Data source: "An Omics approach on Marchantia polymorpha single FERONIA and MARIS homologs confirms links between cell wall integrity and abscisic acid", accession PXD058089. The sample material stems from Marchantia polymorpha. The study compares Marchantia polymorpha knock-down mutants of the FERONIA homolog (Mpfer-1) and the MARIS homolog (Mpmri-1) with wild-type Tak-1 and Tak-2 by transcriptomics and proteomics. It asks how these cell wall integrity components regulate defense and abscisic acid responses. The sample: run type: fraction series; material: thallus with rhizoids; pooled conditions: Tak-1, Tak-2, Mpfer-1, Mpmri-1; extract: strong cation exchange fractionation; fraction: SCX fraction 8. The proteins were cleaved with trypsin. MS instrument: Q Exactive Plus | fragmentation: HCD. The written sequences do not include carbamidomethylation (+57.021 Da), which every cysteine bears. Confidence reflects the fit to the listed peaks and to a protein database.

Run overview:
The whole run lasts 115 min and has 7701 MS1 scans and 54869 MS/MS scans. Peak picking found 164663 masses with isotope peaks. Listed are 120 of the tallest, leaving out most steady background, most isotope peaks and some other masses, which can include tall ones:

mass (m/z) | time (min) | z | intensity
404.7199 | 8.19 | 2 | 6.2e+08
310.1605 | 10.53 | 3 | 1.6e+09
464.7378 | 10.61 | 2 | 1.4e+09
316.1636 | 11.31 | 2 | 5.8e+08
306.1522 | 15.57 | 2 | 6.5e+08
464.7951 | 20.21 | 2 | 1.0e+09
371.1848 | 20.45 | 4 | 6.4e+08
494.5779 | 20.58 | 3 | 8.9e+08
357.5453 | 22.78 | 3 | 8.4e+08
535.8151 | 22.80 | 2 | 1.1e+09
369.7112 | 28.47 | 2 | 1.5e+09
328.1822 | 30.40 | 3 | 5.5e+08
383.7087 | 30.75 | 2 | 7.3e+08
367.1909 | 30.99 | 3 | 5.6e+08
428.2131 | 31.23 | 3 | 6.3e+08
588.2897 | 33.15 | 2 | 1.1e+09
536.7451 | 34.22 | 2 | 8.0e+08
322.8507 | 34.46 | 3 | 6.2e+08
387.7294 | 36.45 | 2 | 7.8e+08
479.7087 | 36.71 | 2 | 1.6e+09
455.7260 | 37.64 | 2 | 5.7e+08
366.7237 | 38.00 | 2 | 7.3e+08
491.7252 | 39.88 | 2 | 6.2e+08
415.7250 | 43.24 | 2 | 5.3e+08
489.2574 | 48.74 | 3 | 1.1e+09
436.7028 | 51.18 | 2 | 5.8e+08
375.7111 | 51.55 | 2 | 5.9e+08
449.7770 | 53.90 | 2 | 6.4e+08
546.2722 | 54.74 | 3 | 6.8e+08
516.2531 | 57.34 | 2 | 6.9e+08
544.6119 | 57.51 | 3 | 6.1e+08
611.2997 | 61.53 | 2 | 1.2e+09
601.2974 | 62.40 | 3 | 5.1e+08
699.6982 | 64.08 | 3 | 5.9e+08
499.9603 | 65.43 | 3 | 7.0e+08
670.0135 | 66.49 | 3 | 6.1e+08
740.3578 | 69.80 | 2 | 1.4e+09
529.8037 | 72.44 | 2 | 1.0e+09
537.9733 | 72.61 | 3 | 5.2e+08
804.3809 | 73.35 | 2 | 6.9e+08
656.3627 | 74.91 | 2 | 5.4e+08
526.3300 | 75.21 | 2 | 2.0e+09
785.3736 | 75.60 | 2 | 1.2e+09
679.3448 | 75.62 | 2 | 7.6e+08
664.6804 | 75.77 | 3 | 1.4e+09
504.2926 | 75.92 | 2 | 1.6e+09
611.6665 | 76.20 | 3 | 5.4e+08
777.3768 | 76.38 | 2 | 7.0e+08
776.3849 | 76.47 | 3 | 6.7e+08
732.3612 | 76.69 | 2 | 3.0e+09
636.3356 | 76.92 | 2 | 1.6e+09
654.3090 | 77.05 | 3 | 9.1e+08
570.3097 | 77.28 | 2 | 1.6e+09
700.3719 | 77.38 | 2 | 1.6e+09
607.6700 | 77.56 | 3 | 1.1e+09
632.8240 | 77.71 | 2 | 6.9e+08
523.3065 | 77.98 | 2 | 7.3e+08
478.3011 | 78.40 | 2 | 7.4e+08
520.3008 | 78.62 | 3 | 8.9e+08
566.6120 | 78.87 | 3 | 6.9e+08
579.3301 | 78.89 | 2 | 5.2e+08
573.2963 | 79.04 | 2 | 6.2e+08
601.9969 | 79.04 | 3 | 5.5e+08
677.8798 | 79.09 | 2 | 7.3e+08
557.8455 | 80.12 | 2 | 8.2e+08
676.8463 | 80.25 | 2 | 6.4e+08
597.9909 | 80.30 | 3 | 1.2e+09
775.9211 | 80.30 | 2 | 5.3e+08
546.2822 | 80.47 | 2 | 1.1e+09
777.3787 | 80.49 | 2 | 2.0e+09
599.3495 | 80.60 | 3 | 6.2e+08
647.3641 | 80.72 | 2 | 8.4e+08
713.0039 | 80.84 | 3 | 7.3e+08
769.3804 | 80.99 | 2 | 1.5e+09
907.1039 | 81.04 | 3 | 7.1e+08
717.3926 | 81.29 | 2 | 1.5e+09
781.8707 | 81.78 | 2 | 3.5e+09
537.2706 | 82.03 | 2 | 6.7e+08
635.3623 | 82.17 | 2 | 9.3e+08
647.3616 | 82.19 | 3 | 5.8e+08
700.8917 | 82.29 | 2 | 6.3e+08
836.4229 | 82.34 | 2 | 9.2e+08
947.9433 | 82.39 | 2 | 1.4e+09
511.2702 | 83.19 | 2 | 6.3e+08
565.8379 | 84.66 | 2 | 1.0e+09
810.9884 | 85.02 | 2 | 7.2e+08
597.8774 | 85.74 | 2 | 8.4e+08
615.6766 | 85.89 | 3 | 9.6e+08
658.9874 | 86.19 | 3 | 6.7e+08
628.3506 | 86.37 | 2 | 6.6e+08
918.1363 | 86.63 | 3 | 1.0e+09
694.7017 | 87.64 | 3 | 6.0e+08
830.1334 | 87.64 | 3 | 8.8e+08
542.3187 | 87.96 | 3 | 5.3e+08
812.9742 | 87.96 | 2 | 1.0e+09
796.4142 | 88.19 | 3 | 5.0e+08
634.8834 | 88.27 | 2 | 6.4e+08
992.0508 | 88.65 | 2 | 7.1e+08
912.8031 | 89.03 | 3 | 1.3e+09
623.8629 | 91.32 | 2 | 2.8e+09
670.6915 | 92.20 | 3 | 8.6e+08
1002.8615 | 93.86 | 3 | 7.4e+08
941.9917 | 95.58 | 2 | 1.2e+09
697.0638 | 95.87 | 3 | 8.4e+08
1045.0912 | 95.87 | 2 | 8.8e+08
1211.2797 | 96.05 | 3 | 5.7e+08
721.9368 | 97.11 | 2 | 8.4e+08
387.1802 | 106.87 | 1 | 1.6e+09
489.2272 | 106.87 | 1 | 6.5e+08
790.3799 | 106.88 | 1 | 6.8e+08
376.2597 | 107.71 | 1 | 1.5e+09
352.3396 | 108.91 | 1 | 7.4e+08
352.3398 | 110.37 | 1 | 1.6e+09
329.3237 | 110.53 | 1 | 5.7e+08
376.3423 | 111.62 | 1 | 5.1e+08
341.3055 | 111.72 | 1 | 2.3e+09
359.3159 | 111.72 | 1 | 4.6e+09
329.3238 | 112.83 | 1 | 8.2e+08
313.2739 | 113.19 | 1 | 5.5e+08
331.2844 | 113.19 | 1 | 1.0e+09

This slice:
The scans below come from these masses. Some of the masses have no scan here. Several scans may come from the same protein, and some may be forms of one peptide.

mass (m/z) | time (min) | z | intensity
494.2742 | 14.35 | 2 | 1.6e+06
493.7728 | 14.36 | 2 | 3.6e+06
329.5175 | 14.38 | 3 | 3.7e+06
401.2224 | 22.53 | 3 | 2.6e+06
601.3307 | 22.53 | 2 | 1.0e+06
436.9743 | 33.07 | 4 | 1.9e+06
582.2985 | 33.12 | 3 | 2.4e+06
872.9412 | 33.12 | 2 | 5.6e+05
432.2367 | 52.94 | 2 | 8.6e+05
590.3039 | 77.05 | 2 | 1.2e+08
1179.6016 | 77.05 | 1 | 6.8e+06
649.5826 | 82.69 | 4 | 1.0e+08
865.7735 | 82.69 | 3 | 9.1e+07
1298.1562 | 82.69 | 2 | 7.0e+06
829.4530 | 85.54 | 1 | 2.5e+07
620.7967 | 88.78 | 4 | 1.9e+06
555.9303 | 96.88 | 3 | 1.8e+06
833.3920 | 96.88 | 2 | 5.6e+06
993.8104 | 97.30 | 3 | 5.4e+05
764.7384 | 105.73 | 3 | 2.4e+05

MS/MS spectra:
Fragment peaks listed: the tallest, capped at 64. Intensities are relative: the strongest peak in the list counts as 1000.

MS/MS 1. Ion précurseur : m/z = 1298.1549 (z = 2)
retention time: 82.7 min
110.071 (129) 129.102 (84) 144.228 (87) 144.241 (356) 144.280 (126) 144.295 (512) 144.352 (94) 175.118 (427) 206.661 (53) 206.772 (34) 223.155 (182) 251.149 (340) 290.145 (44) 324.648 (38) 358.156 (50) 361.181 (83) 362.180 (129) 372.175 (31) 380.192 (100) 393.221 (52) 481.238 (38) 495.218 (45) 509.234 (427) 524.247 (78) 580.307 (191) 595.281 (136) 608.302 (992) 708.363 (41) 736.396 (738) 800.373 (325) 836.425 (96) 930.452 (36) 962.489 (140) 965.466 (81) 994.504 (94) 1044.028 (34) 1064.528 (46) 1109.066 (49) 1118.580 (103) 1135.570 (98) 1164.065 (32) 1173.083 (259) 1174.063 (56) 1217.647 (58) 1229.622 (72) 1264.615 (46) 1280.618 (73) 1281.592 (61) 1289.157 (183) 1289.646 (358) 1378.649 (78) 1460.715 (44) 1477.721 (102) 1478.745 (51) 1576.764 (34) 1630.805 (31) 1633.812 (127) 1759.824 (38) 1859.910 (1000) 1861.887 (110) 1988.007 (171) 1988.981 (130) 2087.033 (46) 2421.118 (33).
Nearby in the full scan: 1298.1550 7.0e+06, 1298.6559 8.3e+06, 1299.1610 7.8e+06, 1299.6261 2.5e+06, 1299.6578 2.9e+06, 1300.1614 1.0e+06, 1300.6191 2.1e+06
Peaks accounted for: [(175.118, "y1"), (290.145, "y2"), (361.181, "y3"), (524.247, "y4"), (595.281, "y5"), (708.363, "y6"), (836.425, "y7"), (965.466, "y8"), (1064.528, "y9"), (1135.570, "y10"), (1264.615, "y11"), (1378.649, "y12"), (1477.721, "y13"), (1633.812, "y15"), (1859.910, "y17"), (930.452, "y17 2+"), (1988.007, "y18"), (994.504, "y18 2+"), (1173.083, "y21 2+"), (1229.622, "y22 2+"), (251.149, "b2"), (380.192, "b3"), (509.234, "b4"), (608.302, "b5"), (736.396, "b6"), (962.489, "b8"), (1118.580, "b10"), (1217.647, "b11"), (1164.065, "y21-H2O 2+"), (362.180, "b3-H2O"), (1109.066, "b20-H2O 2+"), (223.155, "a2"), (481.238, "a4"), (580.307, "a5"), (1289.157, "precursor-H2O 2+"), (1289.646, "precursor-NH3 2+"), (372.175, "int. IEE"), (110.071, "H immonium")]
First choice: HIEEVKPEGVVNEAVEQIAYADR - secure, 99%
Protein: CobW C-terminal domain-containing protein (AXG93_620s1220, A0A176VT33)

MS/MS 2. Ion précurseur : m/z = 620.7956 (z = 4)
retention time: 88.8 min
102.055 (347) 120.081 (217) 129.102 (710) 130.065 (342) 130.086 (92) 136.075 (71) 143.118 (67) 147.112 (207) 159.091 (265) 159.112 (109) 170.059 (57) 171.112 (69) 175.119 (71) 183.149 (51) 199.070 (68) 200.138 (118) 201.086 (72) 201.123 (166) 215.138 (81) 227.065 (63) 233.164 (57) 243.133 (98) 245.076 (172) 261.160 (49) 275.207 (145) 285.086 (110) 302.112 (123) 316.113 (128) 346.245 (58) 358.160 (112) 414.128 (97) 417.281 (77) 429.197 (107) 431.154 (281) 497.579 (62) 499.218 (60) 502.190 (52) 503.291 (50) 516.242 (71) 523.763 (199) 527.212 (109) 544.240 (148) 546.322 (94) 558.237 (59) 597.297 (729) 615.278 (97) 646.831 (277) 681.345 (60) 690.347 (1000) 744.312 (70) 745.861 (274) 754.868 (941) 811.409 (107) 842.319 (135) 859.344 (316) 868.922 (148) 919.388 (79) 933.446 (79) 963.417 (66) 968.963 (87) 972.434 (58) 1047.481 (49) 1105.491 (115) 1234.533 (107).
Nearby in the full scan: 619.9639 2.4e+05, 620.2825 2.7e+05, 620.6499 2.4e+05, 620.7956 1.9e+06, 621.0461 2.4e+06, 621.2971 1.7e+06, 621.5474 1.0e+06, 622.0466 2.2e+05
Peaks accounted for: [(147.112, "y1"), (275.207, "y2"), (346.245, "y3"), (417.281, "y4"), (546.322, "y5"), (523.763, "y10 2+"), (597.297, "y11 2+"), (646.831, "y12 2+"), (690.347, "y13 2+"), (754.868, "y14 2+"), (811.409, "y15 2+"), (868.922, "y16 2+"), (933.446, "y17 2+"), (968.963, "y18 2+"), (302.112, "b2"), (431.154, "b3"), (544.240, "b4"), (615.278, "b5"), (744.312, "b6"), (859.344, "b7"), (972.434, "b8"), (129.102, "y1-H2O"), (130.086, "y1-NH3"), (681.345, "y13-H2O 2+"), (745.861, "y14-H2O 2+"), (516.242, "a4"), (200.138, "int. AK"), (201.086, "int. AE"), (215.138, "int. EI-CO"), (227.065, "int. DE-H2O"), (243.133, "int. EI"), (245.076, "int. DE"), (316.113, "int. AED"), (358.160, "int. DEI"), (429.197, "int. DEIA"), (102.055, "E immonium"), (120.081, "F immonium"), (159.091, "W immonium")]
First choice: WDEIAEDIESVFGRGDDEAAKK - secure, 99%
Protein: GYF domain-containing protein (AXG93_1231s1160, A0A176VRI1)

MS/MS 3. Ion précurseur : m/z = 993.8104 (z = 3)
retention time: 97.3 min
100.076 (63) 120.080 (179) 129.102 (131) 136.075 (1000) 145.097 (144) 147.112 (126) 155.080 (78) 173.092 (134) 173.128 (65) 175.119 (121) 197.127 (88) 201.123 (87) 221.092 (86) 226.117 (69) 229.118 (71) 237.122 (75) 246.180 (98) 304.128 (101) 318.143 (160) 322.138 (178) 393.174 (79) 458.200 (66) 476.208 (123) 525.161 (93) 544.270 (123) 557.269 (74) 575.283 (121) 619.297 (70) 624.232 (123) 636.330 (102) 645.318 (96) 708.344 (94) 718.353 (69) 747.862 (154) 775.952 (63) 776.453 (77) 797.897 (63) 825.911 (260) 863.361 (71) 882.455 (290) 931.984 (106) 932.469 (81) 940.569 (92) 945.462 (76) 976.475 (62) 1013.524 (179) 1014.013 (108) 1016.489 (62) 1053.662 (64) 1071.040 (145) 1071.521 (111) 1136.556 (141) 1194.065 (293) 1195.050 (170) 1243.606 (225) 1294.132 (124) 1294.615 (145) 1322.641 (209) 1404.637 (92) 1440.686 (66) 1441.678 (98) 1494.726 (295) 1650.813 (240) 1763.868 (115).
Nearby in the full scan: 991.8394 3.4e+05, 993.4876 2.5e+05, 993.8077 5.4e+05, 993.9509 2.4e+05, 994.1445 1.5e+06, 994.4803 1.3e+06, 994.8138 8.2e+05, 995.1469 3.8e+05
Peaks accounted for: [(147.112, "y1"), (246.180, "y2"), (619.297, "y5"), (718.353, "y6"), (1494.726, "y13"), (747.862, "y13 2+"), (1650.813, "y15"), (825.911, "y15 2+"), (882.455, "y16 2+"), (931.984, "y17 2+"), (1013.524, "y18 2+"), (1071.040, "y19 2+"), (1136.556, "y20 2+"), (1194.065, "y21 2+"), (1243.606, "y22 2+"), (1294.132, "y23 2+"), (1322.641, "y24 2+"), (173.092, "b2"), (393.174, "b4"), (129.102, "y1-H2O"), (155.080, "b2-H2O"), (318.143, "b3-H2O"), (476.208, "b5-H2O"), (575.283, "b6-H2O"), (145.097, "a2"), (173.128, "int. TV-CO"), (201.123, "int. TV"), (221.092, "int. YG"), (229.118, "int. VE"), (304.128, "int. TYG-H2O"), (322.138, "int. TYG"), (525.161, "int. DMDY"), (136.075, "Y immonium")]
First choice: ATYGTVDMDYVIGVGGYELEKVEDEVK - secure, 99%
Protein: CobW C-terminal domain-containing protein (AXG93_620s1220, A0A176VT33)

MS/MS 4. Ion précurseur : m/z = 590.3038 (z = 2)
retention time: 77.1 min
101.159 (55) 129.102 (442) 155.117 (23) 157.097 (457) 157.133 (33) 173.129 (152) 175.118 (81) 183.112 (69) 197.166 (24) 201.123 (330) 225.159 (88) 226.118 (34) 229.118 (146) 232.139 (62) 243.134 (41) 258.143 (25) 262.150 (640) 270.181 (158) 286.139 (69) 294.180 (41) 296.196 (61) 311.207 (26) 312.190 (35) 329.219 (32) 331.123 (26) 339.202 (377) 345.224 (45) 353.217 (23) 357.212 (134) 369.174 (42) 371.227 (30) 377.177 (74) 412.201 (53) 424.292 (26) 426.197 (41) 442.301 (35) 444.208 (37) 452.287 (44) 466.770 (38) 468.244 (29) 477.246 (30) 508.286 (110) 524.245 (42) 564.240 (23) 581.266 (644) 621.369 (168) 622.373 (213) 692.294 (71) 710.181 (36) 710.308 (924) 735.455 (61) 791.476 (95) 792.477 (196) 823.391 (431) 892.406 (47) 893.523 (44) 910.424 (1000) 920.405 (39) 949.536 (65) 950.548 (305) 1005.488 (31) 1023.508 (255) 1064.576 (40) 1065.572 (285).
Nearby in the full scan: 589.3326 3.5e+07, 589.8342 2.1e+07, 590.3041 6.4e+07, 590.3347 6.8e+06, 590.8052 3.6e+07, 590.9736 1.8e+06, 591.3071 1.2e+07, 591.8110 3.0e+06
Peaks accounted for: [(175.118, "y1"), (262.150, "y2"), (377.177, "y3"), (524.245, "y4"), (581.266, "y5"), (710.308, "y6"), (823.391, "y7"), (412.201, "y7 2+"), (910.424, "y8"), (1023.508, "y9"), (157.097, "b2"), (270.181, "b3"), (357.212, "b4"), (1005.488, "b10"), (564.240, "y5-NH3"), (692.294, "y6-H2O"), (892.406, "y8-H2O"), (339.202, "b4-H2O"), (452.287, "b5-H2O"), (129.102, "a2"), (329.219, "a4"), (173.129, "int. LS-CO"), (183.112, "int. LS-H2O"), (201.123, "int. LS"), (243.134, "int. IE")]
First choice: GVLSIEGFDSR - secure, 99%
Protein: CobW C-terminal domain-containing protein (AXG93_620s1220, A0A176VT33)
Probably mixed in: IDGTGIIYLGR/2 at m/z 589.33, with b2 229.118, y2 232.139, b3 286.139, y3 345.224, b5 444.208, y4 508.286, y5 621.369, y7 791.476, y10 1064.576

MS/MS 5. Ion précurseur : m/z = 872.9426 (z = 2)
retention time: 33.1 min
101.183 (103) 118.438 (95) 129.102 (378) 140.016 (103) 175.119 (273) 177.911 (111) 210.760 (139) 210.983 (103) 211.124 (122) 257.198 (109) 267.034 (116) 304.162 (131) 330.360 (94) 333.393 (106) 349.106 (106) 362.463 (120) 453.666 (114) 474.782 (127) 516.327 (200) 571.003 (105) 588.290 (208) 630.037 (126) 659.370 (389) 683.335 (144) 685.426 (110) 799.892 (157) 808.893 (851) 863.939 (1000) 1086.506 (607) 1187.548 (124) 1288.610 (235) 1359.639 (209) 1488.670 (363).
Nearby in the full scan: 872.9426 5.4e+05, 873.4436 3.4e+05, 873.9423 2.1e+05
Peaks accounted for: [(175.119, "y1"), (304.162, "y2"), (1086.506, "y9"), (1187.548, "y10"), (1288.610, "y11"), (1359.639, "y12"), (1488.670, "y13"), (808.893, "y14 2+"), (257.198, "b2"), (659.370, "b6"), (799.892, "y14-H2O 2+"), (863.939, "precursor-H2O 2+")]
First choice: KKEATTPEEIAENER - secure, 99%
Protein: GYF domain-containing protein (AXG93_1231s1160, A0A176VRI1)

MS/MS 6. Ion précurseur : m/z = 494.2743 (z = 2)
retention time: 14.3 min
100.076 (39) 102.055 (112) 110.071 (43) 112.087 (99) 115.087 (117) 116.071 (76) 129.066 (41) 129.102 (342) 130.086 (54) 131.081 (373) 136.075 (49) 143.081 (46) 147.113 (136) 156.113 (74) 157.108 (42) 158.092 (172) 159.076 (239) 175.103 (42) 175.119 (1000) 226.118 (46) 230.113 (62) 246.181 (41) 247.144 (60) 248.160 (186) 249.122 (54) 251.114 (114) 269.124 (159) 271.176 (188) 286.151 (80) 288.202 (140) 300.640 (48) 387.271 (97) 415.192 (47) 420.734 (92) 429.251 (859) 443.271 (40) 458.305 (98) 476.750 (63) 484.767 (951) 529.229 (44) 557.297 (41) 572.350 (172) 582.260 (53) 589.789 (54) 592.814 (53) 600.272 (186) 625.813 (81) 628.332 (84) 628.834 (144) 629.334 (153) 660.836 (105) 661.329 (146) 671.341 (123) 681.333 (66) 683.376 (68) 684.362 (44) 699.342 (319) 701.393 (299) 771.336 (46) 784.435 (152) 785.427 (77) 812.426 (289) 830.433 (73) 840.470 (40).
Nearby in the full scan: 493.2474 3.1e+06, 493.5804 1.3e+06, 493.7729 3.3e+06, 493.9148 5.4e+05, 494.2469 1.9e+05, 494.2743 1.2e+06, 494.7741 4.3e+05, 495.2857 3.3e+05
Peaks accounted for: [(175.119, "y1"), (288.202, "y2"), (387.271, "y3"), (458.305, "y4"), (572.350, "y5"), (701.393, "y6"), (429.251, "y7 2+"), (286.151, "b2"), (415.192, "b3"), (600.272, "b5"), (300.640, "b5 2+"), (699.342, "b6"), (812.426, "b7"), (157.108, "y1-H2O"), (158.092, "y1-NH3"), (271.176, "y2-NH3"), (684.362, "y6-NH3"), (840.470, "y7-NH3"), (420.734, "y7-NH3 2+"), (269.124, "b2-NH3"), (582.260, "b5-H2O"), (681.333, "b6-H2O"), (102.055, "a1"), (784.435, "a7"), (484.767, "precursor-H2O 2+"), (112.087, "R-NH3 immonium")]
First choice: ERENAVLR via the M+1 peak - secure, 99%
Protein: GYF domain-containing protein (AXG93_1231s1160, A0A176VRI1)

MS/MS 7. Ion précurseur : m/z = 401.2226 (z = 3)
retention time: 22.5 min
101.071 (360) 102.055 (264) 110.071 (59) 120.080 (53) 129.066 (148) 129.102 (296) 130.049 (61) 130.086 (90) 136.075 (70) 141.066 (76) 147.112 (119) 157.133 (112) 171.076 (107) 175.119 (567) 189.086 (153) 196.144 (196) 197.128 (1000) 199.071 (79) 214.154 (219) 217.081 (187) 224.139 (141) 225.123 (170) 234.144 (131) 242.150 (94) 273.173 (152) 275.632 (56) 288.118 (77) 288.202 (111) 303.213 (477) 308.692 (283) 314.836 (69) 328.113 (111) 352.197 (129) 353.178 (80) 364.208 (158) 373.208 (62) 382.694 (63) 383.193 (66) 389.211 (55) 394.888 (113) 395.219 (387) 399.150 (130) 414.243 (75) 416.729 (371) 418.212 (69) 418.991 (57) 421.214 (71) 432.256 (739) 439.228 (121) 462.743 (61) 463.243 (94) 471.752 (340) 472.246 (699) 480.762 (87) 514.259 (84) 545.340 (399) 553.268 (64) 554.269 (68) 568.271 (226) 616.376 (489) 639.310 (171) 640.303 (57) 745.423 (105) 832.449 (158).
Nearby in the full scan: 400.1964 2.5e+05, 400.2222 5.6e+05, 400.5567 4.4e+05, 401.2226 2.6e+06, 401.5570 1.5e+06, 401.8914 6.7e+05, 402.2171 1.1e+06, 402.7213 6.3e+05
Peaks accounted for: [(175.119, "y1"), (303.213, "y2"), (432.256, "y3"), (545.340, "y4"), (273.173, "y4 2+"), (616.376, "y5"), (308.692, "y5 2+"), (745.423, "y6"), (832.449, "y7"), (416.729, "y7 2+"), (480.762, "y8 2+"), (242.150, "b2"), (414.243, "y3-H2O"), (364.208, "y6-H2O 2+"), (471.752, "y8-H2O 2+"), (472.246, "y8-NH3 2+"), (224.139, "b2-H2O"), (225.123, "b2-NH3"), (352.197, "b3-H2O"), (353.178, "b3-NH3"), (439.228, "b4-H2O"), (568.271, "b5-H2O"), (639.310, "b6-H2O"), (101.071, "a1"), (214.154, "a2"), (395.219, "precursor-H2O 3+"), (189.086, "int. SE-CO"), (199.071, "int. SE-H2O"), (217.081, "int. SE"), (288.118, "int. SEA"), (102.055, "E immonium")]
First choice: QLQSEAIEKR - secure, 99%
Protein: GYF domain-containing protein (AXG93_1231s1160, A0A176VRI1)

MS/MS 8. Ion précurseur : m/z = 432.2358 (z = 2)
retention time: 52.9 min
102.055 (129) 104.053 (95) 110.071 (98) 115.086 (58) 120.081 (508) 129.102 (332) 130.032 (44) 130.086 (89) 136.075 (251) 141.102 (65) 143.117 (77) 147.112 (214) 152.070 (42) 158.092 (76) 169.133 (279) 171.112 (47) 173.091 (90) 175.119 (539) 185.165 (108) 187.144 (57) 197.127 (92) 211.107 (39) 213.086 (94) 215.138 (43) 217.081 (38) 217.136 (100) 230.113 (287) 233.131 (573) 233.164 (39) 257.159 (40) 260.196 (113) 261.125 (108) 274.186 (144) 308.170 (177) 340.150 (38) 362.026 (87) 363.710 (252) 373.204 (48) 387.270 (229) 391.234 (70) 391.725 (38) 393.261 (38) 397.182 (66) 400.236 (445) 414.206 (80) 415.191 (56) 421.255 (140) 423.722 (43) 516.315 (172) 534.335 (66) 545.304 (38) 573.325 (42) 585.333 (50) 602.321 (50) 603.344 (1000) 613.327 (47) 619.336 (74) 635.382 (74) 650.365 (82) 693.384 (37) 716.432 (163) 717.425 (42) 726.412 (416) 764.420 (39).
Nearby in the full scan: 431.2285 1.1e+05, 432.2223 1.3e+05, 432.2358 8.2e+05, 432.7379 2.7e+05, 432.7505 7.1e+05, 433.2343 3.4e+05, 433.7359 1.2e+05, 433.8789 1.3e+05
Peaks accounted for: [(175.119, "y1"), (274.186, "y2"), (387.270, "y3"), (516.315, "y4"), (603.344, "y5"), (716.432, "y6"), (261.125, "b2"), (158.092, "y1-NH3"), (257.159, "y2-NH3"), (585.333, "y5-H2O"), (197.127, "b2-CH4SO"), (233.131, "a2"), (400.236, "precursor-CH4SO 2+"), (423.722, "precursor-NH3 2+"), (102.055, "E immonium"), (104.053, "M immonium")]
First choice: M[+15.9949]LSELVR - secure, 99%
Protein: CobW C-terminal domain-containing protein (AXG93_620s1220, A0A176VT33)

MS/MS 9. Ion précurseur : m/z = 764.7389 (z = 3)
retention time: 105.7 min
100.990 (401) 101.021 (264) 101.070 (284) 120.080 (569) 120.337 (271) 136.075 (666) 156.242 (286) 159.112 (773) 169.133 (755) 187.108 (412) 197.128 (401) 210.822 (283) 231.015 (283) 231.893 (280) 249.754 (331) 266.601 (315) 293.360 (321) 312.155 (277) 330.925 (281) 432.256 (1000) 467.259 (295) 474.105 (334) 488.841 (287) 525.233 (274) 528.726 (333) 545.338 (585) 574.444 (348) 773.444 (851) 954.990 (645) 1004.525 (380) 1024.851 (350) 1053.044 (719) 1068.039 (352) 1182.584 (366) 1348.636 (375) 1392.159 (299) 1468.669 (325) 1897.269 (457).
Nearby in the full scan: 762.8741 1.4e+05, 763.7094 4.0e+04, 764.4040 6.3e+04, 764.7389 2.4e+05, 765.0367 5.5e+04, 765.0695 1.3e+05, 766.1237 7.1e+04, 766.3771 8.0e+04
Peaks accounted for: no assignments
First choice: not identified

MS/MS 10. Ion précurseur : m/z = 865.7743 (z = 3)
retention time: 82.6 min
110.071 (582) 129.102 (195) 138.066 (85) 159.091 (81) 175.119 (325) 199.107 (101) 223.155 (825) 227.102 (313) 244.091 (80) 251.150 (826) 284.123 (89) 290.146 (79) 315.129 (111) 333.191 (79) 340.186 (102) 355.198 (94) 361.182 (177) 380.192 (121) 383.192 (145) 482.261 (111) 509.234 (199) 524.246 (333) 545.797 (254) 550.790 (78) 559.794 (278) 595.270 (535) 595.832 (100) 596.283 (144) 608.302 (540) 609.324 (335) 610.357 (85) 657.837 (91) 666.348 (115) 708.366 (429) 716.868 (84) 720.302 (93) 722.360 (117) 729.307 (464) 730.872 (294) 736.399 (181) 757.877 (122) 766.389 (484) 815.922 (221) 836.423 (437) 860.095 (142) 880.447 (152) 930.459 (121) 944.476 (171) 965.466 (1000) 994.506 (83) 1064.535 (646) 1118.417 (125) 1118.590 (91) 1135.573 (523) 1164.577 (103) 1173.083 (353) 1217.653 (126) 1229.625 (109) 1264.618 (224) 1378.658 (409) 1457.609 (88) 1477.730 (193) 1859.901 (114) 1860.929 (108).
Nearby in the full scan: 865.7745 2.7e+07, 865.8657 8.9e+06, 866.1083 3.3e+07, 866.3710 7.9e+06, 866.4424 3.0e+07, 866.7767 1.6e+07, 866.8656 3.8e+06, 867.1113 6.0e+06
Same neutral mass as scan 1, in a different charge state and at about the same time. Recurring here: that scan's y11, y12, y13, y17, y17 2+, y18 2+, y21 2+ and y22 2+.
Peaks accounted for: [(175.119, "y1"), (290.146, "y2"), (361.182, "y3"), (524.246, "y4"), (708.366, "y6"), (836.423, "y7"), (965.466, "y8"), (1064.535, "y9"), (1135.573, "y10"), (1264.618, "y11"), (1378.658, "y12"), (1477.730, "y13"), (1859.901, "y17"), (930.459, "y17 2+"), (994.506, "y18 2+"), (1173.083, "y21 2+"), (1229.625, "y22 2+"), (251.150, "b2"), (380.192, "b3"), (509.234, "b4"), (608.302, "b5"), (736.399, "b6"), (1118.590, "b10"), (559.794, "b10 2+"), (1217.653, "b11"), (609.324, "b11 2+"), (666.348, "b12 2+"), (730.872, "b13 2+"), (766.389, "b14 2+"), (815.922, "b15 2+"), (880.447, "b16 2+"), (944.476, "b17 2+"), (1164.577, "y21-NH3 2+"), (550.790, "b10-H2O 2+"), (657.837, "b12-NH3 2+"), (722.360, "b13-NH3 2+"), (757.877, "b14-NH3 2+"), (223.155, "a2"), (860.095, "precursor-NH3 3+"), (199.107, "int. PE-CO"), (227.102, "int. PE"), (244.091, "int. NE"), (284.123, "int. PEG"), (315.129, "int. NEA"), (355.198, "int. KPE"), (383.192, "int. PEGV"), (482.261, "int. PEGVV"), (110.071, "H immonium")]
First choice: HIEEVKPEGVVNEAVEQIAYADR - secure, 99%
Protein: CobW C-terminal domain-containing protein (AXG93_620s1220, A0A176VT33)

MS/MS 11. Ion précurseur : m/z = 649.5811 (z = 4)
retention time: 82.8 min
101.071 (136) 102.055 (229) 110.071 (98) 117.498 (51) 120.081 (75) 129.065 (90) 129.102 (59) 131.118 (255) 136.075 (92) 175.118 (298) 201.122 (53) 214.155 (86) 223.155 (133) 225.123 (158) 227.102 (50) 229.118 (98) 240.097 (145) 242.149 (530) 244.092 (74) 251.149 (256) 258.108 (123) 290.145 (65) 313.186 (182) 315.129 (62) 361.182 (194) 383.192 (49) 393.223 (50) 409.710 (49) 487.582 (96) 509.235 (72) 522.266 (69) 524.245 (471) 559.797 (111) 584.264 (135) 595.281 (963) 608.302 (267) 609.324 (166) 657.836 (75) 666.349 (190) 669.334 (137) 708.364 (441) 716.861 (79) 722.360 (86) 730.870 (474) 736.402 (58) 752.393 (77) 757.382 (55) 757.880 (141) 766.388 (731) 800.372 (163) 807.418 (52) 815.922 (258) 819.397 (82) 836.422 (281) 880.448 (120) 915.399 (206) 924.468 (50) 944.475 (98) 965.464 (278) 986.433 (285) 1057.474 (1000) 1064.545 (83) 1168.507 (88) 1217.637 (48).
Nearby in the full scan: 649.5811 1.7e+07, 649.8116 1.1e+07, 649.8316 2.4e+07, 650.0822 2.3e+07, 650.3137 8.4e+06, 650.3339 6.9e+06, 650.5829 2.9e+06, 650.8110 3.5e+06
The same neutral mass as scan 1, in a different charge state and at about the same time. Recurring here: scan 1's y1, y2, y3, y4, y5, y6, y7 and y8.
Peaks accounted for: [(175.118, "y1"), (290.145, "y2"), (361.182, "y3"), (524.245, "y4"), (595.281, "y5"), (708.364, "y6"), (836.422, "y7"), (965.464, "y8"), (251.149, "b2"), (509.235, "b4"), (608.302, "b5"), (736.402, "b6"), (559.797, "b10 2+"), (609.324, "b11 2+"), (666.349, "b12 2+"), (730.870, "b13 2+"), (487.582, "b13 3+"), (766.388, "b14 2+"), (815.922, "b15 2+"), (880.448, "b16 2+"), (944.475, "b17 2+"), (819.397, "y7-NH3"), (409.710, "y7-H2O 2+"), (657.836, "b12-NH3 2+"), (722.360, "b13-NH3 2+"), (757.382, "b14-H2O 2+"), (757.880, "b14-NH3 2+"), (223.155, "a2"), (201.122, "int. EV-CO"), (214.155, "int. QI-CO"), (227.102, "int. PE"), (229.118, "int. EV"), (240.097, "int. EQ-H2O"), (242.149, "int. QI"), (244.092, "int. NE"), (258.108, "int. EQ"), (313.186, "int. VVN"), (315.129, "int. NEA"), (383.192, "int. PEGV"), (101.071, "Q immonium"), (102.055, "E immonium"), (110.071, "H immonium"), (136.075, "Y immonium")]
First choice: HIEEVKPEGVVNEAVEQIAYADR - secure, 99%
Protein: CobW C-terminal domain-containing protein (AXG93_620s1220, A0A176VT33)

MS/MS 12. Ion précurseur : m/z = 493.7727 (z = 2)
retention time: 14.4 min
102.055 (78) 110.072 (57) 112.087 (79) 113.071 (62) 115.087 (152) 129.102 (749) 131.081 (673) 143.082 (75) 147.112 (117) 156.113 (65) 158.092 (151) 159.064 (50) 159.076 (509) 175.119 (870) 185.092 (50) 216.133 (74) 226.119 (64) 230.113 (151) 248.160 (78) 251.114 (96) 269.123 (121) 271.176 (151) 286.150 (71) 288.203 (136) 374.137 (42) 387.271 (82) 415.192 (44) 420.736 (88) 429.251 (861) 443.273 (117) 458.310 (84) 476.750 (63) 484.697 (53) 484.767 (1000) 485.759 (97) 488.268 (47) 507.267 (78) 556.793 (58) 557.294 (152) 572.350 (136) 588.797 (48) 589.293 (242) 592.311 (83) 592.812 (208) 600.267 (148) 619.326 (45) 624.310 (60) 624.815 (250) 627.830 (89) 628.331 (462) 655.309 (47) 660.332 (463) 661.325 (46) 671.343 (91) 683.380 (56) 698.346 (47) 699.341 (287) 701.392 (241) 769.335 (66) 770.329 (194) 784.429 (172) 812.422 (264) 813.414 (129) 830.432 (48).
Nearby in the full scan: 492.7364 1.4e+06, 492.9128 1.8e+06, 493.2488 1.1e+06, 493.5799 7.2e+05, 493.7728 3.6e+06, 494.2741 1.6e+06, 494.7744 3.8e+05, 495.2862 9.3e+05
Peaks accounted for: [(175.119, "y1"), (288.203, "y2"), (387.271, "y3"), (458.310, "y4"), (572.350, "y5"), (701.392, "y6"), (429.251, "y7 2+"), (286.150, "b2"), (415.192, "b3"), (600.267, "b5"), (699.341, "b6"), (812.422, "b7"), (158.092, "y1-NH3"), (271.176, "y2-NH3"), (683.380, "y6-H2O"), (420.736, "y7-NH3 2+"), (269.123, "b2-NH3"), (102.055, "a1"), (671.343, "a6"), (784.429, "a7"), (484.767, "precursor-H2O 2+"), (112.087, "R-NH3 immonium")]
First choice: ERENAVLR - secure, 99%
Protein: GYF domain-containing protein (AXG93_1231s1160, A0A176VRI1)

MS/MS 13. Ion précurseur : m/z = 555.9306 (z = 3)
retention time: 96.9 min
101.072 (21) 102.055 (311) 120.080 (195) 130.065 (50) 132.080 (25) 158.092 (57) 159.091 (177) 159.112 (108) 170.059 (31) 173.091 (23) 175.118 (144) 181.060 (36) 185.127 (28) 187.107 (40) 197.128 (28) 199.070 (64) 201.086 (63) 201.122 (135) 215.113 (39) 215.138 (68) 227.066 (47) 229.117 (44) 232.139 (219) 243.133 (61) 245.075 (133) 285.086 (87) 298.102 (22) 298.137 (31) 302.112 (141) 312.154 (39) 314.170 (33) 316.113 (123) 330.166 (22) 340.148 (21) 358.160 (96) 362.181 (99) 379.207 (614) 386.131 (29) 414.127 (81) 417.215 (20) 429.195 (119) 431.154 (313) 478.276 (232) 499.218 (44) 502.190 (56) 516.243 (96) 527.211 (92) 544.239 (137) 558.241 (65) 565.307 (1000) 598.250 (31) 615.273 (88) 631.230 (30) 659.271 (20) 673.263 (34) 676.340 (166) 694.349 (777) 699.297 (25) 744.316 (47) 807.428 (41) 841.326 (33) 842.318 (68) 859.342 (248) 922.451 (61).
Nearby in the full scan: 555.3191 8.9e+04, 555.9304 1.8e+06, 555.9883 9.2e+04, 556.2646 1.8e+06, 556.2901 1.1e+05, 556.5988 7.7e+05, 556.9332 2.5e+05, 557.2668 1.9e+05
Relative to scan 2, this peptide measures about 814.38 Da lighter. Recurring here: scan 2's b2, b3, b4, b5, b6 and b7.
Peaks accounted for: [(175.118, "y1"), (232.139, "y2"), (379.207, "y3"), (478.276, "y4"), (565.307, "y5"), (694.349, "y6"), (807.428, "y7"), (922.451, "y8"), (302.112, "b2"), (431.154, "b3"), (544.239, "b4"), (615.273, "b5"), (744.316, "b6"), (859.342, "b7"), (158.092, "y1-NH3"), (215.113, "y2-NH3"), (362.181, "y3-NH3"), (676.340, "y6-H2O"), (841.326, "b7-H2O"), (516.243, "a4"), (159.112, "int. SV-CO"), (173.091, "int. AE-CO"), (185.127, "int. IA"), (187.107, "int. SV"), (201.086, "int. AE"), (201.122, "int. DI-CO"), (215.138, "int. EI-CO"), (227.066, "int. DE-H2O"), (229.117, "int. DI"), (243.133, "int. EI"), (245.075, "int. DE"), (298.102, "int. AED-H2O"), (312.154, "int. IES-H2O"), (314.170, "int. EIA"), (316.113, "int. AED"), (330.166, "int. IES"), (340.148, "int. DEI-H2O"), (358.160, "int. DEI"), (429.195, "int. DEIA"), (102.055, "E immonium"), (120.080, "F immonium"), (159.091, "W immonium")]
First choice: WDEIAEDIESVFGR - secure, 99%
Protein: GYF domain-containing protein (AXG93_1231s1160, A0A176VRI1)

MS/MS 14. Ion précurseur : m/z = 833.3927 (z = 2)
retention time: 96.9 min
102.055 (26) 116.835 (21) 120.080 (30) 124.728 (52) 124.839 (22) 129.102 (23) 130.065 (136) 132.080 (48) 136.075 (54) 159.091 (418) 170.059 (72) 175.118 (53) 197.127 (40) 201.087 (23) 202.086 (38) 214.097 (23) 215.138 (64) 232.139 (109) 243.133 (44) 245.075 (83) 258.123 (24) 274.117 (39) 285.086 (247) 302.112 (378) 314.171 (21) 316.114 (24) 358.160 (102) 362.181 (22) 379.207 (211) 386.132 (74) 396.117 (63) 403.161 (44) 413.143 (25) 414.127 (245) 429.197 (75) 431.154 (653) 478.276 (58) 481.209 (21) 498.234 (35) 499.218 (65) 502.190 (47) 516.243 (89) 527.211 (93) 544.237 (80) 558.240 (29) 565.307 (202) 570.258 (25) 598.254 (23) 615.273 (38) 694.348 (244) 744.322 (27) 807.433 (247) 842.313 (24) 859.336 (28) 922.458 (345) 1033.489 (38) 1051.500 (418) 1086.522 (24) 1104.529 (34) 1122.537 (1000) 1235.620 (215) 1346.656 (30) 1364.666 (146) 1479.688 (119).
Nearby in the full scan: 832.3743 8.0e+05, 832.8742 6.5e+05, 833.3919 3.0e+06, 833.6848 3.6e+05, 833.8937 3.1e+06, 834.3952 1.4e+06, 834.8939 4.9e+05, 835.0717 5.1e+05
The same neutral mass as scan 13, in a different charge state and at about the same time. Recurring here: scan 13's y1, y2, y3, y4, y5, y6, y7 and y8.
Peaks accounted for: [(175.118, "y1"), (232.139, "y2"), (379.207, "y3"), (478.276, "y4"), (565.307, "y5"), (694.348, "y6"), (807.433, "y7"), (922.458, "y8"), (1051.500, "y9"), (1122.537, "y10"), (1235.620, "y11"), (1364.666, "y12"), (1479.688, "y13"), (302.112, "b2"), (431.154, "b3"), (544.237, "b4"), (615.273, "b5"), (744.322, "b6"), (859.336, "b7"), (362.181, "y3-NH3"), (1033.489, "y9-H2O"), (1104.529, "y10-H2O"), (1346.656, "y12-H2O"), (413.143, "b3-H2O"), (274.117, "a2"), (403.161, "a3"), (516.243, "a4"), (201.087, "int. AE"), (215.138, "int. EI-CO"), (243.133, "int. EI"), (245.075, "int. DE"), (314.171, "int. EIA"), (316.114, "int. AED"), (358.160, "int. DEI"), (429.197, "int. DEIA"), (102.055, "E immonium"), (120.080, "F immonium"), (159.091, "W immonium")]
First choice: WDEIAEDIESVFGR - secure, 99%
Protein: GYF domain-containing protein (AXG93_1231s1160, A0A176VRI1)

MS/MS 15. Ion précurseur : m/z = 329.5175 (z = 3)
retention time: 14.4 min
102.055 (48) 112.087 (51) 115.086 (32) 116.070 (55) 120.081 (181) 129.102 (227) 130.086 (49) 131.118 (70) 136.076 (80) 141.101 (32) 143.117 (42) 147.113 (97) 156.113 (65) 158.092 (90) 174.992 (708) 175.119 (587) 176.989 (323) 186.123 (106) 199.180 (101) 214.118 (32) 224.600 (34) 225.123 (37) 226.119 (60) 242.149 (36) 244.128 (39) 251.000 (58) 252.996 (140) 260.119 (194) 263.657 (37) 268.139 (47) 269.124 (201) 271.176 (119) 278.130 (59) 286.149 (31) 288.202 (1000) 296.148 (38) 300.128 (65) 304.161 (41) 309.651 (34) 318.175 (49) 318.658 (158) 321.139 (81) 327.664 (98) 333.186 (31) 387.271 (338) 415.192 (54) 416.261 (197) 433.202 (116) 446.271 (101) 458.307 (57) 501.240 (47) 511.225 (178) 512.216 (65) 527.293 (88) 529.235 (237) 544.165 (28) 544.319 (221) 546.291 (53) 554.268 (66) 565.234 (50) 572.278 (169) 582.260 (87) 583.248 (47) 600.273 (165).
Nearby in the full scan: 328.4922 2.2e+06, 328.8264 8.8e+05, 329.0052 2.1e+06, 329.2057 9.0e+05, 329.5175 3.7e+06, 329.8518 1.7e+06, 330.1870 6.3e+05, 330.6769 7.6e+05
The same neutral mass as scan 12, in a different charge state and at about the same time. The peaks in common include that scan's b2, b3, b5, y1, y2, y3 and y4.
Peaks accounted for: [(175.119, "y1"), (288.202, "y2"), (387.271, "y3"), (458.307, "y4"), (286.149, "b2"), (415.192, "b3"), (529.235, "b4"), (600.273, "b5"), (158.092, "y1-NH3"), (271.176, "y2-NH3"), (268.139, "b2-H2O"), (269.124, "b2-NH3"), (511.225, "b4-H2O"), (582.260, "b5-H2O"), (583.248, "b5-NH3"), (102.055, "a1"), (501.240, "a4"), (572.278, "a5"), (112.087, "R-NH3 immonium")]
First choice: ERENAVLR - secure, 99%
Protein: GYF domain-containing protein (AXG93_1231s1160, A0A176VRI1)

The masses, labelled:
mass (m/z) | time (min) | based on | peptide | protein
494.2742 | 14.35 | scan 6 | ERENAVLR via the M+1 peak | GYF domain-containing protein (A0A176VRI1)
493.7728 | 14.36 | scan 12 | ERENAVLR | GYF domain-containing protein (A0A176VRI1)
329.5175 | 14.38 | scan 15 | ERENAVLR | GYF domain-containing protein (A0A176VRI1)
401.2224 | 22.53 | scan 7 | QLQSEAIEKR | GYF domain-containing protein (A0A176VRI1)
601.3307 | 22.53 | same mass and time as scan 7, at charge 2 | QLQSEAIEKR | GYF domain-containing protein (A0A176VRI1)
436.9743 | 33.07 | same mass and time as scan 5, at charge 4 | KKEATTPEEIAENER | GYF domain-containing protein (A0A176VRI1)
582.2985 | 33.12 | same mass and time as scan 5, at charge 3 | KKEATTPEEIAENER | GYF domain-containing protein (A0A176VRI1)
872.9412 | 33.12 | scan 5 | KKEATTPEEIAENER | GYF domain-containing protein (A0A176VRI1)
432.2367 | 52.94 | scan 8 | M[+15.9949]LSELVR | CobW C-terminal domain-containing protein (A0A176VT33)
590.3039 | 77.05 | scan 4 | GVLSIEGFDSR | CobW C-terminal domain-containing protein (A0A176VT33)
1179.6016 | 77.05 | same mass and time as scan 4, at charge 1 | GVLSIEGFDSR | CobW C-terminal domain-containing protein (A0A176VT33)
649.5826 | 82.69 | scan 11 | HIEEVKPEGVVNEAVEQIAYADR | CobW C-terminal domain-containing protein (A0A176VT33)
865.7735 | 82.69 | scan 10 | HIEEVKPEGVVNEAVEQIAYADR | CobW C-terminal domain-containing protein (A0A176VT33)
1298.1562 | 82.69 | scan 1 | HIEEVKPEGVVNEAVEQIAYADR | CobW C-terminal domain-containing protein (A0A176VT33)
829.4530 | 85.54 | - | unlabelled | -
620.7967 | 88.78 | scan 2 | WDEIAEDIESVFGRGDDEAAKK | GYF domain-containing protein (A0A176VRI1)
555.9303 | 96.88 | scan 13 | WDEIAEDIESVFGR | GYF domain-containing protein (A0A176VRI1)
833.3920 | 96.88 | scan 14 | WDEIAEDIESVFGR | GYF domain-containing protein (A0A176VRI1)
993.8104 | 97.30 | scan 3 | ATYGTVDMDYVIGVGGYELEKVEDEVK | CobW C-terminal domain-containing protein (A0A176VT33)
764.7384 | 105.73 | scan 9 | unlabelled | -

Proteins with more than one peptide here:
- Scans 1, 3, 4, 8, 10 and 11: 4 peptides of CobW C-terminal domain-containing protein (AXG93_620s1220, A0A176VT33). These scans cover residues 208-214, 267-289, 322-348 and 445-455 of its 504 residues.
- Scans 2, 5, 6, 7, 12, 13, 14 and 15: 5 peptides of GYF domain-containing protein (AXG93_1231s1160, A0A176VRI1). These scans cover residues 82-96, 312-329 and 429-450 of its 450 residues.